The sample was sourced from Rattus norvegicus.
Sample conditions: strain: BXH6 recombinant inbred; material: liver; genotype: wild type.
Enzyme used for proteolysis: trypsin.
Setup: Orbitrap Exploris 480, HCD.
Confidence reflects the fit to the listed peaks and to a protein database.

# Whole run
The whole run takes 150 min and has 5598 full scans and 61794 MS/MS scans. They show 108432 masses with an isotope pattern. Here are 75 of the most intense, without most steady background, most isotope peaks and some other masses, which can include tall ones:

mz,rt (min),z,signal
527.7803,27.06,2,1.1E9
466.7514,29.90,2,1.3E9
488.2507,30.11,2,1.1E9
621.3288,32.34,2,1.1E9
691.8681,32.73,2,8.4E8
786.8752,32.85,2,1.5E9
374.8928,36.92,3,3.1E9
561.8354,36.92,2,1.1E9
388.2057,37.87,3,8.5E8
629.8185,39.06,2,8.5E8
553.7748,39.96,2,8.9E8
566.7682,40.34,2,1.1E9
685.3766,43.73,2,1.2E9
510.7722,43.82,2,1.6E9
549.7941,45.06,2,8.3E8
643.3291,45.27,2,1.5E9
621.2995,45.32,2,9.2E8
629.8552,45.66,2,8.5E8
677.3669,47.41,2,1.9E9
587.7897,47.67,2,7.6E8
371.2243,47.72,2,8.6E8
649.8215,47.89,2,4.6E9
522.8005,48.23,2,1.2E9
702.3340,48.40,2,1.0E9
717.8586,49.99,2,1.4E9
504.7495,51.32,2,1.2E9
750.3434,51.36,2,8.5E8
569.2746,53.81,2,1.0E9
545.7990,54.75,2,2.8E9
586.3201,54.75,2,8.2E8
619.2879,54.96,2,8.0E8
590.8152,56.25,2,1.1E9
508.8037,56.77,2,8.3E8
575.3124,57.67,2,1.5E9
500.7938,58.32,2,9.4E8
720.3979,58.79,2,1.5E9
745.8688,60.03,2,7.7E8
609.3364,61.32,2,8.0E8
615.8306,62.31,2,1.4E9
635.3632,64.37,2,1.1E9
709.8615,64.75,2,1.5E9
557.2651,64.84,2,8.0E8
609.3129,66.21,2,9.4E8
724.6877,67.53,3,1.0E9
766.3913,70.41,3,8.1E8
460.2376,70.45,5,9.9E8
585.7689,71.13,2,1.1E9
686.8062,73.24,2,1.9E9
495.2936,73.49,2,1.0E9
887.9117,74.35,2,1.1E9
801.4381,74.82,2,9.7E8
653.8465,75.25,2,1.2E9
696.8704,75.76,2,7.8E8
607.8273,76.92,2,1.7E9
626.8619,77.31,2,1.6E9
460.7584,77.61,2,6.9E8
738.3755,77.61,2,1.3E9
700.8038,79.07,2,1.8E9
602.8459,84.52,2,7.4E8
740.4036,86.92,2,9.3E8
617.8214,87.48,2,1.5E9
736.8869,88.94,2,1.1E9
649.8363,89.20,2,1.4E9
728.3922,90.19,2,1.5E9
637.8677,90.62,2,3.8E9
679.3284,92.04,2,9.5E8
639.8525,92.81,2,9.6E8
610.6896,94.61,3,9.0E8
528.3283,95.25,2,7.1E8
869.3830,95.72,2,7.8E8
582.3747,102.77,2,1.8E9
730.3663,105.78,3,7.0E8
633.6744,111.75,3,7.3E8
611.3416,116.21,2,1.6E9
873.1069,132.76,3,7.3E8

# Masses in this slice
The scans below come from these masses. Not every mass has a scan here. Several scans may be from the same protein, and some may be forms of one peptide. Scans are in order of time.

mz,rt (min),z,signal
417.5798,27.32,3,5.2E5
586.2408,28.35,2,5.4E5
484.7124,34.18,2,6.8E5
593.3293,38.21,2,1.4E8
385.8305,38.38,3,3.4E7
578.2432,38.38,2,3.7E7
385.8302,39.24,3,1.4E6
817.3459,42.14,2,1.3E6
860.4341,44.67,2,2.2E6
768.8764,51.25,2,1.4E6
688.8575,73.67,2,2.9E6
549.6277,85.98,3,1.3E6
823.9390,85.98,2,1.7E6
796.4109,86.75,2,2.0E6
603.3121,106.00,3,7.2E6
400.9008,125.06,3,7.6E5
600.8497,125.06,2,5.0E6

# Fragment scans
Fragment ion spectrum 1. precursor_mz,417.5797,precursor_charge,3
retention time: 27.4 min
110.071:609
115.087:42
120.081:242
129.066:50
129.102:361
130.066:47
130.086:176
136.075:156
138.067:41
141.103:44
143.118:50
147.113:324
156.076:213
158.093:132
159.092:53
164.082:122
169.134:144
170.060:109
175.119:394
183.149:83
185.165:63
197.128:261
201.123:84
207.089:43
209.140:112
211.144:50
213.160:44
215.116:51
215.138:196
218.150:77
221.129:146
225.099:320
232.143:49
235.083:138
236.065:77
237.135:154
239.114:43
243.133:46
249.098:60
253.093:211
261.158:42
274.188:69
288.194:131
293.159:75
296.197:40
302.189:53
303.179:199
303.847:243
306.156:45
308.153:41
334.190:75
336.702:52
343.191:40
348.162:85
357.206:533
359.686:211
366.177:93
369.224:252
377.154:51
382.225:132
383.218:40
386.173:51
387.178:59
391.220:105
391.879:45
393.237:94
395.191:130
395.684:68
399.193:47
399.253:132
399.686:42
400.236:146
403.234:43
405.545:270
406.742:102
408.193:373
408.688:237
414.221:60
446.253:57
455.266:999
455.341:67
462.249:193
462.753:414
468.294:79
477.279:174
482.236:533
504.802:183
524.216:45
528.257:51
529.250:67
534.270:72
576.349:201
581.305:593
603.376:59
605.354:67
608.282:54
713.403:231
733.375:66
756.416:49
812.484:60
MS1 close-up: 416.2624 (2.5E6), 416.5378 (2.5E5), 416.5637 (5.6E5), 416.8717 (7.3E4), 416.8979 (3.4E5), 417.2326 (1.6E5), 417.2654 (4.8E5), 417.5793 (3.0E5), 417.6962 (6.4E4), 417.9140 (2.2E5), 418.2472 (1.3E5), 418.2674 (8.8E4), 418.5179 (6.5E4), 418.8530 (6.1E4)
Top hit: EIVPVHVSSRK
Certainty: near certain, 99%
Assignments: {"110.071": "imm H", "129.102": "y1-H2O", "130.086": "y1-NH3", "147.113": "y1", "215.138": "a2", "243.133": "b2", "296.197": "internal VPV", "303.847": "y8+++", "334.190": "internal PVH", "357.206": "y6++", "406.742": "y7++", "455.266": "y8++", "477.279": "y4", "504.802": "y9++", "576.349": "y5", "713.403": "y6", "812.484": "y7"}

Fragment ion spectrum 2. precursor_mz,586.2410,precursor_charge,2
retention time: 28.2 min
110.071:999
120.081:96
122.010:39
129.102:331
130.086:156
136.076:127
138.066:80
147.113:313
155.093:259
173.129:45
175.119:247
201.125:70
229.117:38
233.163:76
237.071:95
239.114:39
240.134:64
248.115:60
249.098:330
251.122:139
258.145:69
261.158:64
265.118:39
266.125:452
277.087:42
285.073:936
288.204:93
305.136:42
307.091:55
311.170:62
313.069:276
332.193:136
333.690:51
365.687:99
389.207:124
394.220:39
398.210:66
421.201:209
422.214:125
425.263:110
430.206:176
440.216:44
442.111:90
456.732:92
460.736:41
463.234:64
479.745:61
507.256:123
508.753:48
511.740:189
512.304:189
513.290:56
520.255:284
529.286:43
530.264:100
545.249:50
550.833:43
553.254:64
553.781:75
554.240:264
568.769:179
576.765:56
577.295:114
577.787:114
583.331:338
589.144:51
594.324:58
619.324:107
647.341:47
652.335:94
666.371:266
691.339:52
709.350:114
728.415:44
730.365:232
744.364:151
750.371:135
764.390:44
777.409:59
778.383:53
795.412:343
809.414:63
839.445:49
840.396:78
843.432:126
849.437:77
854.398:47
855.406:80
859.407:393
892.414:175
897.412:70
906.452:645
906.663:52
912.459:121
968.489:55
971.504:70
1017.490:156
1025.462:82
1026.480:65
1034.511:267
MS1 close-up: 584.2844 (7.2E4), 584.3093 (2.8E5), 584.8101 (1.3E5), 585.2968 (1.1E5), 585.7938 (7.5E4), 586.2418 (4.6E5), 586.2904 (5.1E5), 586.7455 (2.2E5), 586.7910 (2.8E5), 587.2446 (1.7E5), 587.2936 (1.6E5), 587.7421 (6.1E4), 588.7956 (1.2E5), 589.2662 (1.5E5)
Top hit: C[+45.9877]YEM[+15.9949]ASHLR
Certainty: near certain, 99%
Assignments: {"110.071": "imm H", "122.010": "a1", "136.076": "imm Y", "175.119": "y1", "285.073": "a2", "288.204": "y2", "313.069": "b2", "333.690": "y6-CH4SO++", "365.687": "y6++", "398.210": "y7-CH4SO++", "421.201": "y7-H2O++", "425.263": "y3", "430.206": "y7++", "442.111": "b3", "511.740": "y8++", "554.240": "precursor-CH4SO++", "583.331": "y5", "589.144": "b4", "666.371": "y6-CH4SO", "730.365": "y6", "795.412": "y7-CH4SO", "859.407": "y7"}

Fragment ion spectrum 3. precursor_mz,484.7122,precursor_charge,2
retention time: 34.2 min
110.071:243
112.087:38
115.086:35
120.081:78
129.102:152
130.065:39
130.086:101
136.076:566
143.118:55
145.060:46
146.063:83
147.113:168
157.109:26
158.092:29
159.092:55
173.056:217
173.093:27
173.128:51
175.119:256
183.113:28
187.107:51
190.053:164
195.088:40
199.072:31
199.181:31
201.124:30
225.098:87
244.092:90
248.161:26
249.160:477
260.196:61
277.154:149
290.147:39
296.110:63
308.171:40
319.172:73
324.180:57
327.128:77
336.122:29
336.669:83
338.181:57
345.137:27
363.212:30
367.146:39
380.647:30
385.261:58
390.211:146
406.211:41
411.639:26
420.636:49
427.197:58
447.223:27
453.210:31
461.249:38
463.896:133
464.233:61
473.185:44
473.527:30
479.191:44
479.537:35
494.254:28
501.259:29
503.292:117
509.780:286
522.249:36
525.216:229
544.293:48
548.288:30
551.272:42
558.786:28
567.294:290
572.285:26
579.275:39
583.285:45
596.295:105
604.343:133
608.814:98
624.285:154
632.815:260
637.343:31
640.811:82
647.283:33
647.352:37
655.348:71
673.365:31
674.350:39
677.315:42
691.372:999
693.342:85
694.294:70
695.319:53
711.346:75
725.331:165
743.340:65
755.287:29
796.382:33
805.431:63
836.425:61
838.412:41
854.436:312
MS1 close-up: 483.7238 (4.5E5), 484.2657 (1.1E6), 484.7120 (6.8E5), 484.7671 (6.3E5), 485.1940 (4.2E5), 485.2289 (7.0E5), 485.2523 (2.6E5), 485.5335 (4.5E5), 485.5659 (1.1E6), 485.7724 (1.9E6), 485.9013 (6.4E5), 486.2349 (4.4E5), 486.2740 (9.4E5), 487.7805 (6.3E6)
Top hit: DGATVGTAC[+45.9877]K
Certainty: near certain, 99%
Assignments: {"129.102": "y1-H2O", "130.086": "y1-NH3", "145.060": "a2", "147.113": "y1", "173.056": "b2", "244.092": "b3", "296.110": "y2", "327.128": "b4-H2O", "345.137": "b4", "367.146": "y3", "427.197": "y9++", "525.216": "y5", "624.285": "y6", "725.331": "y7"}

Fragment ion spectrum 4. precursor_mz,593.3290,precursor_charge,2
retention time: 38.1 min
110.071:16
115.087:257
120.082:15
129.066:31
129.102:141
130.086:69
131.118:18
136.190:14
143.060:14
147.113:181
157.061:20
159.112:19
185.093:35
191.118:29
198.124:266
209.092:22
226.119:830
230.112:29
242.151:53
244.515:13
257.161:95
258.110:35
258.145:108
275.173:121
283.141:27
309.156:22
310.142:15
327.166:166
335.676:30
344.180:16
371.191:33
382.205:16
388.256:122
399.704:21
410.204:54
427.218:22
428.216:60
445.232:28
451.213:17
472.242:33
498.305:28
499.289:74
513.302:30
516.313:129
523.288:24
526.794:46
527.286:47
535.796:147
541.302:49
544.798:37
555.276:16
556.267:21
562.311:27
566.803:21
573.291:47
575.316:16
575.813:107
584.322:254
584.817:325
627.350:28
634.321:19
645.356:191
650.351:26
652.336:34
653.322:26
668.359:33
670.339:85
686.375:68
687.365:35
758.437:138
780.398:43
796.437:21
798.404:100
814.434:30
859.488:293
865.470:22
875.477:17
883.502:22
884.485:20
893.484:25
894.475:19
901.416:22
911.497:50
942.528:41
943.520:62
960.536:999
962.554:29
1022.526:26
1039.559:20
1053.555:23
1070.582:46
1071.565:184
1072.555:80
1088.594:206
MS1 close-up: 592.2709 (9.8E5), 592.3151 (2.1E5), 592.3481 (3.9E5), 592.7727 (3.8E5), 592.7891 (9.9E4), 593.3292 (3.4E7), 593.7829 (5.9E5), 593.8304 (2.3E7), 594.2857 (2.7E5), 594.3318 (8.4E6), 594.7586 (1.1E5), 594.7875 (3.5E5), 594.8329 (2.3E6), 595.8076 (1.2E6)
Top hit: PQTTLEQLQK
Certainty: very likely, 90%
Assignments: {"129.102": "y1-H2O", "130.086": "y1-NH3", "147.113": "y1", "198.124": "a2", "209.092": "b2-NH3", "226.119": "b2", "230.112": "internal QT", "242.151": "internal QL", "257.161": "y2-H2O", "258.110": "internal EQ", "258.145": "y2-NH3", "275.173": "y2", "309.156": "b3-H2O", "310.142": "b3-NH3", "327.166": "b3", "344.180": "internal TLE", "371.191": "internal LEQ", "388.256": "y3", "410.204": "b4-H2O", "428.216": "b4", "445.232": "internal TTLE", "472.242": "internal TLEQ", "498.305": "y4-H2O", "499.289": "y4-NH3", "513.302": "a5", "516.313": "y4", "523.288": "b5-H2O", "535.796": "y9-H2O++", "541.302": "b5", "544.798": "y9++", "584.322": "precursor-H2O++", "584.817": "precursor-NH3++", "627.350": "y5-H2O", "645.356": "y5", "652.336": "b6-H2O", "653.322": "b6-NH3", "670.339": "b6", "758.437": "y6", "780.398": "b7-H2O", "798.404": "b7", "859.488": "y7", "893.484": "b8-H2O", "911.497": "b8", "942.528": "y8-H2O", "943.520": "y8-NH3", "960.536": "y8", "1022.526": "b9-NH3", "1070.582": "y9-H2O", "1071.565": "y9-NH3", "1088.594": "y9"}

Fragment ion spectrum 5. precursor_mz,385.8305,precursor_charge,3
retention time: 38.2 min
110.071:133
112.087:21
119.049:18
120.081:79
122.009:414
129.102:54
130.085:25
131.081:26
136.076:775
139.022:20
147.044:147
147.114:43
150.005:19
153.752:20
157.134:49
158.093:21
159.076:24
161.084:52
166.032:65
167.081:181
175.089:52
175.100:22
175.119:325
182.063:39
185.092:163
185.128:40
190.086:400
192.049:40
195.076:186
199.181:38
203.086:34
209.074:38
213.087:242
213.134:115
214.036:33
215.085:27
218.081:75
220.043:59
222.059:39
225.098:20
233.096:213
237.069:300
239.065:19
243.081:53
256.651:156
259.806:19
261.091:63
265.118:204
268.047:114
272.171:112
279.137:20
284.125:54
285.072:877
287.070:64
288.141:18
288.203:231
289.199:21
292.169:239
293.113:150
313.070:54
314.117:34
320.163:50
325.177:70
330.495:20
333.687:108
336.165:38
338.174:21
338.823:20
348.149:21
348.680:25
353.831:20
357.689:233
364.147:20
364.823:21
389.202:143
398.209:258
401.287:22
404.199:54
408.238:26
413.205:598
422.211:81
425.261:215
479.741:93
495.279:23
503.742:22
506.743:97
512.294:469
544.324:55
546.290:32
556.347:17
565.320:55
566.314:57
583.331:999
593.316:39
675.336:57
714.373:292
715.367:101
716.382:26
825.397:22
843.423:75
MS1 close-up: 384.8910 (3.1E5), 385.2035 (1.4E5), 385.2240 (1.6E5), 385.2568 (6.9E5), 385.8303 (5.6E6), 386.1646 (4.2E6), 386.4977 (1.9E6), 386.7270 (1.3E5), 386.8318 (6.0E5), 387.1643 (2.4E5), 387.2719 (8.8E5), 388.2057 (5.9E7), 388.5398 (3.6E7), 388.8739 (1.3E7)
Relative to scan 2, this peptide measures about 16.00 Da lighter. Recurring here: scan 2's b2, y1, y2, y3 and y5. Moved by the same mass, divided by the ion's charge: that scan's y6 to 714.373, y6++ to 357.689, y7++ to 422.211, y8++ to 503.742.
Top hit: C[+45.9877]YEMASHLR
Certainty: near certain, 99%
Assignments: {"110.071": "imm H", "112.087": "imm R-NH3", "122.009": "a1", "131.081": "internal AS-CO", "136.076": "imm Y", "158.093": "y1-NH3", "159.076": "internal AS", "175.089": "internal MA-CO", "175.119": "y1", "203.086": "internal MA", "213.134": "y3++", "225.098": "internal SH", "233.096": "internal EM-CO", "243.081": "internal EM-H2O", "256.651": "y4++", "261.091": "internal EM", "265.118": "internal YE-CO", "285.072": "a2", "288.203": "y2", "292.169": "y5++", "293.113": "internal YE", "313.070": "b2", "336.165": "y8+++", "348.680": "y6-H2O++", "357.689": "y6++", "408.238": "y3-NH3", "413.205": "y7-H2O++", "422.211": "y7++", "425.261": "y3", "503.742": "y8++", "512.294": "y4", "565.320": "y5-H2O", "583.331": "y5", "714.373": "y6", "825.397": "y7-H2O"}

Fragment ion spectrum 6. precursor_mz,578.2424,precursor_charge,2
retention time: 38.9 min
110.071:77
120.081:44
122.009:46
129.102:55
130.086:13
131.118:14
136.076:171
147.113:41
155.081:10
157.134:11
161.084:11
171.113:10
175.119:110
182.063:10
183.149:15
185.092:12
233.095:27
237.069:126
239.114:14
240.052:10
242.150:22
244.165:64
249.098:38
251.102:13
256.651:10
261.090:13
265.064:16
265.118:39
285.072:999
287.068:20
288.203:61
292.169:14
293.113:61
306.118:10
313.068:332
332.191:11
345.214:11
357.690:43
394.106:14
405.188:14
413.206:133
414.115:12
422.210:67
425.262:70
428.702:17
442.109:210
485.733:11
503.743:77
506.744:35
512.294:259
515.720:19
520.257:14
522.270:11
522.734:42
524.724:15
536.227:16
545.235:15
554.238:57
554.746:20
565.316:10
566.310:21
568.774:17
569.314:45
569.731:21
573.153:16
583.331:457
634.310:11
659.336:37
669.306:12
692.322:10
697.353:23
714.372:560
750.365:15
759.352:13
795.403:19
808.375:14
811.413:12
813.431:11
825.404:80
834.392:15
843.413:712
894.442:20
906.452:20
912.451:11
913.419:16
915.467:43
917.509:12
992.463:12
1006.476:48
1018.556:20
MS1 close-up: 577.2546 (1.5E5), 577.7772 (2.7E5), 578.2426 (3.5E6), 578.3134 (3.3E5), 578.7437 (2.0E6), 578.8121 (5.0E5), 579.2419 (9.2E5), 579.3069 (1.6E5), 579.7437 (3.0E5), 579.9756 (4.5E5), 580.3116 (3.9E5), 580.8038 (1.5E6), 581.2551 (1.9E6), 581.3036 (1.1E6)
Same neutral mass as scan 5, in a different charge state. The peaks in common include that scan's y4, y4++, y5, y5++, y6, y6++, y7++ and y8++.
Top hit: C[+45.9877]YEMASHLR
Certainty: near certain, 99%
Assignments: {"110.071": "imm H", "122.009": "a1", "136.076": "imm Y", "175.119": "y1", "233.095": "internal EM-CO", "256.651": "y4++", "261.090": "internal EM", "265.118": "internal YE-CO", "285.072": "a2", "288.203": "y2", "292.169": "y5++", "293.113": "internal YE", "313.068": "b2", "357.690": "y6++", "413.206": "y7-H2O++", "414.115": "a3", "422.210": "y7++", "425.262": "y3", "442.109": "b3", "503.743": "y8++", "512.294": "y4", "565.316": "y5-H2O", "566.310": "y5-NH3", "569.731": "precursor-NH3++", "573.153": "b4", "583.331": "y5", "714.372": "y6", "825.404": "y7-H2O", "843.413": "y7", "1006.476": "y8"}

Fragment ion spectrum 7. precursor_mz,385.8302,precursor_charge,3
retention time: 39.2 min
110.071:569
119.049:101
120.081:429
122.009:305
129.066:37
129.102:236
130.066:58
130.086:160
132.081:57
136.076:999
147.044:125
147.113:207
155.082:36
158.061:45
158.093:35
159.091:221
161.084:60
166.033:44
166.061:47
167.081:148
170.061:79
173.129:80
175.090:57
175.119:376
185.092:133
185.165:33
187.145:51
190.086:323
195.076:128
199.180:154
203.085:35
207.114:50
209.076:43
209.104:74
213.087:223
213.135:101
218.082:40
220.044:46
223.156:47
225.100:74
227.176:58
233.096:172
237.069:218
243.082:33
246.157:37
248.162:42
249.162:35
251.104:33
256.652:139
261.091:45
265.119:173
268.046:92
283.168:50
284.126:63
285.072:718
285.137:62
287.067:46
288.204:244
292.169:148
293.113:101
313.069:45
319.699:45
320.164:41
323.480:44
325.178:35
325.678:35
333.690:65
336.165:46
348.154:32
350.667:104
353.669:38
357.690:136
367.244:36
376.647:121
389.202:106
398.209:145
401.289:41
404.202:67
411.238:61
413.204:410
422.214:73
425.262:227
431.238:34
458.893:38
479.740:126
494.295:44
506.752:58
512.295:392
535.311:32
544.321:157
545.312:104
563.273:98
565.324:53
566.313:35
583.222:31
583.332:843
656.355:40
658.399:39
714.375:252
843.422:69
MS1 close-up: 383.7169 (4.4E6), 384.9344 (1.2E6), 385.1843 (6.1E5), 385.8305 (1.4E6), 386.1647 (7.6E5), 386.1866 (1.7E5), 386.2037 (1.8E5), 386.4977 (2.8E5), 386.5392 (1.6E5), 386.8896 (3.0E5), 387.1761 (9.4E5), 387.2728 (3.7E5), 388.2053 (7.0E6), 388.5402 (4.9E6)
Same precursor as scan 5. Shared peaks include scan 5's y4, y4++, y5, y5++, y6, y6++, y7++ and y8+++.
Top hit: C[+45.9877]YEMASHLR
Certainty: near certain, 99%
Assignments: {"110.071": "imm H", "122.009": "a1", "136.076": "imm Y", "158.093": "y1-NH3", "175.090": "internal MA-CO", "175.119": "y1", "203.085": "internal MA", "213.135": "y3++", "225.100": "internal SH", "233.096": "internal EM-CO", "243.082": "internal EM-H2O", "256.652": "y4++", "261.091": "internal EM", "265.119": "internal YE-CO", "283.168": "y5-H2O++", "285.072": "a2", "288.204": "y2", "292.169": "y5++", "293.113": "internal YE", "313.069": "b2", "336.165": "y8+++", "357.690": "y6++", "413.204": "y7-H2O++", "422.214": "y7++", "425.262": "y3", "512.295": "y4", "565.324": "y5-H2O", "583.332": "y5", "714.375": "y6", "843.422": "y7"}

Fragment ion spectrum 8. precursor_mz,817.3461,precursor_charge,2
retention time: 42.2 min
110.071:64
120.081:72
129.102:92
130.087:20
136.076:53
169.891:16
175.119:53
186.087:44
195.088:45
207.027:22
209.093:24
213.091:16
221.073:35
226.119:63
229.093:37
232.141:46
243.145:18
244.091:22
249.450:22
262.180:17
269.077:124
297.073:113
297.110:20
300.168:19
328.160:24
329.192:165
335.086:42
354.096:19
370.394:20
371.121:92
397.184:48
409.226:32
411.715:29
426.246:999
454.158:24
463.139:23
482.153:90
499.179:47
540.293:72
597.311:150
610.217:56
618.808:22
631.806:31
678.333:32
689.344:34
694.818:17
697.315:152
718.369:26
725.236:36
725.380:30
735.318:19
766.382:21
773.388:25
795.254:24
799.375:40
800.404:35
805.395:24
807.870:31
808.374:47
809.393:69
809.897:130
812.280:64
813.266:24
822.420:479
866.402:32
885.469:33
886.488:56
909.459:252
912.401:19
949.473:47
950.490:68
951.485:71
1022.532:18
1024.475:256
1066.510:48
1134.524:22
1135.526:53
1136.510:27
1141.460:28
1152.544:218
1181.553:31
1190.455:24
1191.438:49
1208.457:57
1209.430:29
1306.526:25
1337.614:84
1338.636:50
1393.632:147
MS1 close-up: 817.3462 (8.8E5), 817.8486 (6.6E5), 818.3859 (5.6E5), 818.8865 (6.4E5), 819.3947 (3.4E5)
Top hit: FC[+45.9877]GQQDSPQGNPPGR
Certainty: near certain, 99%
Assignments: {"120.081": "imm F", "175.119": "y1", "186.087": "internal GQ", "207.027": "internal C[+45.9877]G", "226.119": "internal PQ", "232.141": "y2", "244.091": "internal QD", "269.077": "a2", "297.073": "b2", "329.192": "y3", "335.086": "internal C[+45.9877]GQ", "354.096": "b3", "397.184": "internal PQGN", "409.226": "y4-NH3", "411.715": "y8++", "426.246": "y4", "454.158": "a4", "482.153": "b4", "540.293": "y5", "597.311": "y6", "610.217": "b5", "631.806": "y12-H2O++", "725.236": "b6", "725.380": "y7", "795.254": "b7-NH3", "805.395": "y8-NH3", "812.280": "b7", "822.420": "y8", "909.459": "y9", "1024.475": "y10", "1134.524": "y11-H2O", "1135.526": "y11-NH3", "1152.544": "y11", "1190.455": "b11-H2O", "1191.438": "b11-NH3", "1208.457": "b11", "1337.614": "y13"}

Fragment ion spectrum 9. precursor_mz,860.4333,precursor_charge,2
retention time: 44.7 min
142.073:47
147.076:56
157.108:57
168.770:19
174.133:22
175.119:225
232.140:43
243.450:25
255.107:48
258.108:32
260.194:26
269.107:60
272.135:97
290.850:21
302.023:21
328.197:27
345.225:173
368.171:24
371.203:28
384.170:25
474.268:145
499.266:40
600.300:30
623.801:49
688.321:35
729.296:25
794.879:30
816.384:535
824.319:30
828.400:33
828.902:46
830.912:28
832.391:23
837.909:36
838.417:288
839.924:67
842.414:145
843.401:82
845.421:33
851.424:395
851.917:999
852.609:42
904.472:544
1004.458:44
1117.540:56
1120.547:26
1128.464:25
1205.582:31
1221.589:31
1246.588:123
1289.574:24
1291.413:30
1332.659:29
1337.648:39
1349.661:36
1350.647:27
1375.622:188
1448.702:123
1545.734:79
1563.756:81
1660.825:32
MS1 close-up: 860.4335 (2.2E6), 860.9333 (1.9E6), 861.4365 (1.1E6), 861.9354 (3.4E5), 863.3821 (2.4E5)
Top hit: RDVQTTDTSIEELGR
Certainty: near certain, 99%
Assignments: {"157.108": "y1-H2O", "175.119": "y1", "232.140": "y2", "255.107": "b2-NH3", "272.135": "b2", "328.197": "y3-NH3", "345.225": "y3", "371.203": "b3", "474.268": "y4", "499.266": "b4", "600.300": "b5", "623.801": "b11++", "688.321": "b12++", "816.384": "b7", "851.424": "precursor-H2O++", "851.917": "precursor-NH3++", "904.472": "y8", "1004.458": "b9", "1117.540": "b10", "1120.547": "y10", "1221.589": "y11", "1246.588": "b11", "1349.661": "y12", "1375.622": "b12", "1448.702": "y13", "1545.734": "b14", "1563.756": "y14"}

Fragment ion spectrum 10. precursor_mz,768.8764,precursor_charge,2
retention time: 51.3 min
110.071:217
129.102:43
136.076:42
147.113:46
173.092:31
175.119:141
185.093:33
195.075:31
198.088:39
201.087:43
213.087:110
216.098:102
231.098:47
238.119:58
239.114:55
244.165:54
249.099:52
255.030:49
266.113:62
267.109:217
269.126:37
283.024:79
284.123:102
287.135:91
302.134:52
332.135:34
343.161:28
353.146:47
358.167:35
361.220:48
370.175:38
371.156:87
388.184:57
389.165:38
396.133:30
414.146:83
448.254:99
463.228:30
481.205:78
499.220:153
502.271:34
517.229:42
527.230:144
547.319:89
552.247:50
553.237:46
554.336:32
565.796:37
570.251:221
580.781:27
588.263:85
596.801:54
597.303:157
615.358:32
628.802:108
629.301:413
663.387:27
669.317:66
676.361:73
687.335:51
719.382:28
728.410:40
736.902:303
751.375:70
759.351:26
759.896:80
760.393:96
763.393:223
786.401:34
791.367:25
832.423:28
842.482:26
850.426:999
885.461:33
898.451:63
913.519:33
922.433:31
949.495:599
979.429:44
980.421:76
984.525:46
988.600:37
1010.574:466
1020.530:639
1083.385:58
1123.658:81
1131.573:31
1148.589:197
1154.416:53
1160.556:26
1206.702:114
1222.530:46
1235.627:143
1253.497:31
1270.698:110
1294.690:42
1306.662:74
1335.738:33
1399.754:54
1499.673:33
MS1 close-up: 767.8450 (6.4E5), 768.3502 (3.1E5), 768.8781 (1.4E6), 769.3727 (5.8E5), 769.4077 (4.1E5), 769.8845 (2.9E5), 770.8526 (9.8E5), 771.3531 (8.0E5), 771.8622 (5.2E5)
Top hit: ETASQAVSSEVSSVR
Certainty: near certain, 99%
Assignments: {"173.092": "internal TA", "175.119": "y1", "198.088": "internal SQ-H2O", "213.087": "b2-H2O", "216.098": "internal SQ", "231.098": "b2", "269.126": "internal ASQ-H2O", "284.123": "b3-H2O", "287.135": "internal ASQ", "302.134": "b3", "361.220": "y3", "371.156": "b4-H2O", "388.184": "internal TASQ", "389.165": "b4", "448.254": "y4", "499.220": "b5-H2O", "517.229": "b5", "547.319": "y5", "565.796": "y11-H2O++", "570.251": "b6-H2O", "588.263": "b6", "669.317": "b7-H2O", "676.361": "y6", "687.335": "b7", "763.393": "y7", "832.423": "y8-H2O", "850.426": "y8", "949.495": "y9", "1020.530": "y10", "1131.573": "y11-NH3", "1148.589": "y11", "1235.627": "y12", "1306.662": "y13"}

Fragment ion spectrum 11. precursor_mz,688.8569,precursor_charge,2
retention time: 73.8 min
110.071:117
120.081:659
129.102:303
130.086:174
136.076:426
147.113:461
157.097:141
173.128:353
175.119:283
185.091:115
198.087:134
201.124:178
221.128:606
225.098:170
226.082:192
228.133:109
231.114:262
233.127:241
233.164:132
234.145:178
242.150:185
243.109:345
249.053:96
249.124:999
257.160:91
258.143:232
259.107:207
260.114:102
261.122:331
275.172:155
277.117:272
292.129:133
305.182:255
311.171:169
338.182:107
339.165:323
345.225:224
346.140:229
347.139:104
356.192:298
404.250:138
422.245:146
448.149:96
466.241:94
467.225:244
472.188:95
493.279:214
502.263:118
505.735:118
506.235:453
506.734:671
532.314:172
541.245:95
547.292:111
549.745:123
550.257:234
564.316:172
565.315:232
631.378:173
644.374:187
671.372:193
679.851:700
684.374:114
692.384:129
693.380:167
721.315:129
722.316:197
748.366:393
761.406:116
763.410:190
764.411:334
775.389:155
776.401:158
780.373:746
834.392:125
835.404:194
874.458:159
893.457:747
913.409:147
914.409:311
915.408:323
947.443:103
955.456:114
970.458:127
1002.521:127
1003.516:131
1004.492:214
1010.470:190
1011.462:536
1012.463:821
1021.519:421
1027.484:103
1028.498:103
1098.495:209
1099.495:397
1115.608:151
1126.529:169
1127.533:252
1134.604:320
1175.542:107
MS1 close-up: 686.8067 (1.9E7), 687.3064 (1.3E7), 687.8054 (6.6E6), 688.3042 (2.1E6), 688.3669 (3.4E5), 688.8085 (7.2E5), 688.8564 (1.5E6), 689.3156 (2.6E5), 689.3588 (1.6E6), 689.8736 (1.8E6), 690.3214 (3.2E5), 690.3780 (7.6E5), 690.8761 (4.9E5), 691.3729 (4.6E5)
Top hit: QNLQIC[+45.9877]VQVASK
Certainty: near certain, 99%
Assignments: {"129.102": "y1-H2O", "130.086": "y1-NH3", "147.113": "y1", "225.098": "b2-H2O", "226.082": "b2-NH3", "234.145": "y2", "243.109": "b2", "258.143": "internal VAS", "305.182": "y3", "338.182": "b3-H2O", "339.165": "b3-NH3", "356.192": "b3", "404.250": "y4", "466.241": "b4-H2O", "467.225": "b4-NH3", "532.314": "y5", "631.378": "y6", "679.851": "precursor-H2O++", "780.373": "y7", "893.457": "y8", "955.456": "b8-H2O", "1003.516": "y9-H2O", "1004.492": "y9-NH3", "1021.519": "y9", "1126.529": "b10-NH3", "1134.604": "y10"}

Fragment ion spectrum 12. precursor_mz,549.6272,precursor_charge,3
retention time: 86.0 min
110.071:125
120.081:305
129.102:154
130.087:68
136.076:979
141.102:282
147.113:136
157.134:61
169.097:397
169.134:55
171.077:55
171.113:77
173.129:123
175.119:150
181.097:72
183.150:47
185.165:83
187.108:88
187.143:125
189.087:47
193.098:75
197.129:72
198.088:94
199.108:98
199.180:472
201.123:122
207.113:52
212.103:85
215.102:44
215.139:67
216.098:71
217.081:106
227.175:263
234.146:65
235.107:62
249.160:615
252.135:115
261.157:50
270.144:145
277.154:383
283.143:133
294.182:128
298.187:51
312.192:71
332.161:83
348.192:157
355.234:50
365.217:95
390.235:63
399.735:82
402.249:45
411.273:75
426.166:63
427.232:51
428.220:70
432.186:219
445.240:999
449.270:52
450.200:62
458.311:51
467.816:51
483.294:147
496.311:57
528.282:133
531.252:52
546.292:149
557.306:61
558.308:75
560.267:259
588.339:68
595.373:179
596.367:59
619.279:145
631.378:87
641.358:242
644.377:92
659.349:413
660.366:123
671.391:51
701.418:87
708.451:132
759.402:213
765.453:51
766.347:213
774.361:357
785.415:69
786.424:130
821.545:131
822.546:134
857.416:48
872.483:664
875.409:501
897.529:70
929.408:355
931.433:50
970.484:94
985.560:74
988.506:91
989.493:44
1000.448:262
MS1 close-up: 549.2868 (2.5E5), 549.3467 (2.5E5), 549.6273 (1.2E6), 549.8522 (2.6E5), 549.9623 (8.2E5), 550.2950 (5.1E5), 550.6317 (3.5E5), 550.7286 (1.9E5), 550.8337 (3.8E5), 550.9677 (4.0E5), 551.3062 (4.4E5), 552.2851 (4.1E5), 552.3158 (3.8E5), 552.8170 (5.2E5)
Top hit: YIAPTILTDVDPNSK
Certainty: near certain, 99%
Assignments: {"129.102": "y1-H2O", "130.087": "y1-NH3", "136.076": "imm Y", "147.113": "y1", "234.146": "y2", "249.160": "a2", "252.135": "internal APT-H2O", "270.144": "internal APT", "277.154": "b2", "294.182": "internal PTI-H2O", "312.192": "internal PTI", "348.192": "b3", "427.232": "b4-H2O", "445.240": "b4", "528.282": "b5-H2O", "546.292": "b5", "560.267": "y5", "774.361": "y7", "875.409": "y8", "970.484": "y9-H2O"}

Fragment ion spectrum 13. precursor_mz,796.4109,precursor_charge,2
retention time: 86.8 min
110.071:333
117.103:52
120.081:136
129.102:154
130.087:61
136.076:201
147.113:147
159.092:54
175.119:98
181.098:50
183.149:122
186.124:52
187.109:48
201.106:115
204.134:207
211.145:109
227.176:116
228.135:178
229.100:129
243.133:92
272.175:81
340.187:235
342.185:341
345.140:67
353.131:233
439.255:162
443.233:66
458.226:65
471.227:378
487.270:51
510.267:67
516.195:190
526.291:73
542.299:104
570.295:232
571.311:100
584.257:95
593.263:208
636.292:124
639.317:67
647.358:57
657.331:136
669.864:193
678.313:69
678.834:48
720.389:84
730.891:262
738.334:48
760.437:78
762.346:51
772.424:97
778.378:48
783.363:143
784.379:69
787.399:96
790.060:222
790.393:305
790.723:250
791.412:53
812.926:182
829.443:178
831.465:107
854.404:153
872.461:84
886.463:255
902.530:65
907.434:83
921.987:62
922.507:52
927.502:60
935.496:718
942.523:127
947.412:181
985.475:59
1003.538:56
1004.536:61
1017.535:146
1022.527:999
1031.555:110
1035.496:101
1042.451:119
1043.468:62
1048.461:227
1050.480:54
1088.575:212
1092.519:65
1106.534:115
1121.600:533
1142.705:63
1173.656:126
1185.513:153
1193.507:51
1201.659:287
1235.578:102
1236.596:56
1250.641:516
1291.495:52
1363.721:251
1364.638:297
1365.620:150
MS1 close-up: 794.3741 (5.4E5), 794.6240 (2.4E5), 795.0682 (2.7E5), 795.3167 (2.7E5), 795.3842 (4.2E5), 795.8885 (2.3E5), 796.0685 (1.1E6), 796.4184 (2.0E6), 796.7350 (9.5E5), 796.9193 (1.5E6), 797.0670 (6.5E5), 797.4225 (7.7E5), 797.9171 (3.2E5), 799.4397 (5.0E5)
Top hit: MPIEVSPSQLSTFR
Certainty: near certain, 99%
Assignments: {"120.081": "imm F", "175.119": "y1", "201.106": "a2", "229.100": "b2", "340.187": "internal PIE", "342.185": "b3", "439.255": "internal PIEV", "443.233": "a4", "471.227": "b4", "510.267": "y4", "526.291": "internal PIEVS", "542.299": "a5", "570.295": "b5", "639.317": "b6-H2O", "657.331": "b6", "730.891": "y13++", "787.399": "precursor-H2O++", "935.496": "y8", "1022.527": "y9", "1121.600": "y10", "1250.641": "y11", "1363.721": "y12"}

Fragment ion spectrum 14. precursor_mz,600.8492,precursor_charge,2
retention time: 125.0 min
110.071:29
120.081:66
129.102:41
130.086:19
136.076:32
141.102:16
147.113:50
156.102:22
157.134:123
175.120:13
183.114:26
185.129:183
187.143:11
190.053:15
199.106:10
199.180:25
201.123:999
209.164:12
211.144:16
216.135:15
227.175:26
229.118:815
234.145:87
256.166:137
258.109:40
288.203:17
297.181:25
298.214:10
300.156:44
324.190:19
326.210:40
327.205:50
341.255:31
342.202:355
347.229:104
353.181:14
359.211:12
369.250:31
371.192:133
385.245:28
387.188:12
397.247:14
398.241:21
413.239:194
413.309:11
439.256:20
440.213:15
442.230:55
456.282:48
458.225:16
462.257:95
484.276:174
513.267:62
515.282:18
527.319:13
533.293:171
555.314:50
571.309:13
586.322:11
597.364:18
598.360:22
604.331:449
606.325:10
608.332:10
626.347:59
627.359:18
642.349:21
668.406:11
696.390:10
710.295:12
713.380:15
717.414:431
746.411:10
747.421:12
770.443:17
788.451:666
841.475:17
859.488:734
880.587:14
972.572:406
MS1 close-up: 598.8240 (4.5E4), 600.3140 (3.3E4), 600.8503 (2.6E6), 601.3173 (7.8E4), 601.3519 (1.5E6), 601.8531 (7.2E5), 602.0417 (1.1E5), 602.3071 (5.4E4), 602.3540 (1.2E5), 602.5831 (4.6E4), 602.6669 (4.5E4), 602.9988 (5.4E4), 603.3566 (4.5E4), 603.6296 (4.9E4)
Top hit: DILAAIAADLSK
Certainty: near certain, 99%
Assignments: {"129.102": "y1-H2O", "130.086": "y1-NH3", "147.113": "y1", "157.134": "internal LA-CO", "185.129": "internal LA", "199.180": "internal IL-CO", "201.123": "a2", "216.135": "y2-H2O", "227.175": "internal IL", "229.118": "b2", "234.145": "y2", "256.166": "internal LAA", "258.109": "internal AAD", "298.214": "internal ILA", "300.156": "internal ADL", "324.190": "b3-H2O", "327.205": "internal AAIA", "342.202": "b3", "347.229": "y3", "359.211": "y7++", "369.250": "internal ILAA", "371.192": "internal IAAD", "385.245": "a4", "387.188": "internal ADLS", "413.239": "b4", "456.282": "a5", "462.257": "y4", "484.276": "b5", "515.282": "y5-H2O", "533.293": "y5", "586.322": "y6-H2O", "597.364": "b6", "604.331": "y6", "717.414": "y7", "770.443": "y8-H2O", "788.451": "y8", "841.475": "y9-H2O", "859.488": "y9", "972.572": "y10"}

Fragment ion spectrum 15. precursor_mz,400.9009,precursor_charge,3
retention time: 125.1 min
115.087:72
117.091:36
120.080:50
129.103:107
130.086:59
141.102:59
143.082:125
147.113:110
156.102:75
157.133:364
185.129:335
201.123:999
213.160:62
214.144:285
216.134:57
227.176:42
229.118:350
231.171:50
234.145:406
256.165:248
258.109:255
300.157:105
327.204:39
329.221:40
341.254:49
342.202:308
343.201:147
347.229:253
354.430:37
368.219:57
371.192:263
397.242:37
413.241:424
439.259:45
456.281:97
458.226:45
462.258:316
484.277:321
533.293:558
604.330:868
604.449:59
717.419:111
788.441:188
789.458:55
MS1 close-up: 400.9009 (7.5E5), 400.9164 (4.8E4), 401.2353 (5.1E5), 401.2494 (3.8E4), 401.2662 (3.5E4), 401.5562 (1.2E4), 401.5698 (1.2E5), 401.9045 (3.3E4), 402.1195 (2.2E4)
The same neutral mass as scan 14, in a different charge state and at about the same time. Shared peaks include scan 14's b5, y1, y2, y3, y4, y5, y6 and y7.
Top hit: DILAAIAADLSK
Certainty: near certain, 99%
Assignments: {"115.087": "internal AA-CO", "129.103": "y1-H2O", "130.086": "y1-NH3", "143.082": "internal AA", "147.113": "y1", "157.133": "internal LA-CO", "185.129": "internal LA", "201.123": "a2", "216.134": "y2-H2O", "227.176": "internal IL", "229.118": "b2", "234.145": "y2", "256.165": "internal LAA", "258.109": "internal AAD", "300.157": "internal ADL", "327.204": "internal AAIA", "329.221": "y3-H2O", "342.202": "b3", "347.229": "y3", "371.192": "internal IAAD", "413.241": "b4", "456.281": "a5", "462.258": "y4", "484.277": "b5", "533.293": "y5", "604.330": "y6", "717.419": "y7"}

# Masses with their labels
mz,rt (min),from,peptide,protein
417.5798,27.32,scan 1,EIVPVHVSSRK,Acat2
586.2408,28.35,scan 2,C[+45.9877]YEM[+15.9949]ASHLR,Pfn1
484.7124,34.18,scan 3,DGATVGTAC[+45.9877]K,Coro7
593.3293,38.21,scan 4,PQTTLEQLQK,-
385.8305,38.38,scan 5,C[+45.9877]YEMASHLR,Pfn1
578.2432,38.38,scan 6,C[+45.9877]YEMASHLR,Pfn1
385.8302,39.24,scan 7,C[+45.9877]YEMASHLR,Pfn1
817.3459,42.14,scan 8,FC[+45.9877]GQQDSPQGNPPGR,C1r
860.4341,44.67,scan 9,RDVQTTDTSIEELGR,Stoml2
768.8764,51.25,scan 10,ETASQAVSSEVSSVR,Ppp4r2
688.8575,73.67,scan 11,QNLQIC[+45.9877]VQVASK,a variant or close relative of Cltc
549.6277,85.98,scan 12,YIAPTILTDVDPNSK,Aldh3a2
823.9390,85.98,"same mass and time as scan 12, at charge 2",YIAPTILTDVDPNSK,Aldh3a2
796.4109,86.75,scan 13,MPIEVSPSQLSTFR,Ca5a
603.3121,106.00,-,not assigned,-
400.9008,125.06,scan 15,DILAAIAADLSK,Aldh3a2
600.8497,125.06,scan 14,DILAAIAADLSK,Aldh3a2

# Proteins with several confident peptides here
- Scans 12, 14 and 15: 2 peptides of Aldehyde dehydrogenase family 3 member A2 (Aldh3a2, P30839). These scans cover residues 40-51 and 312-326 of its 484 residues.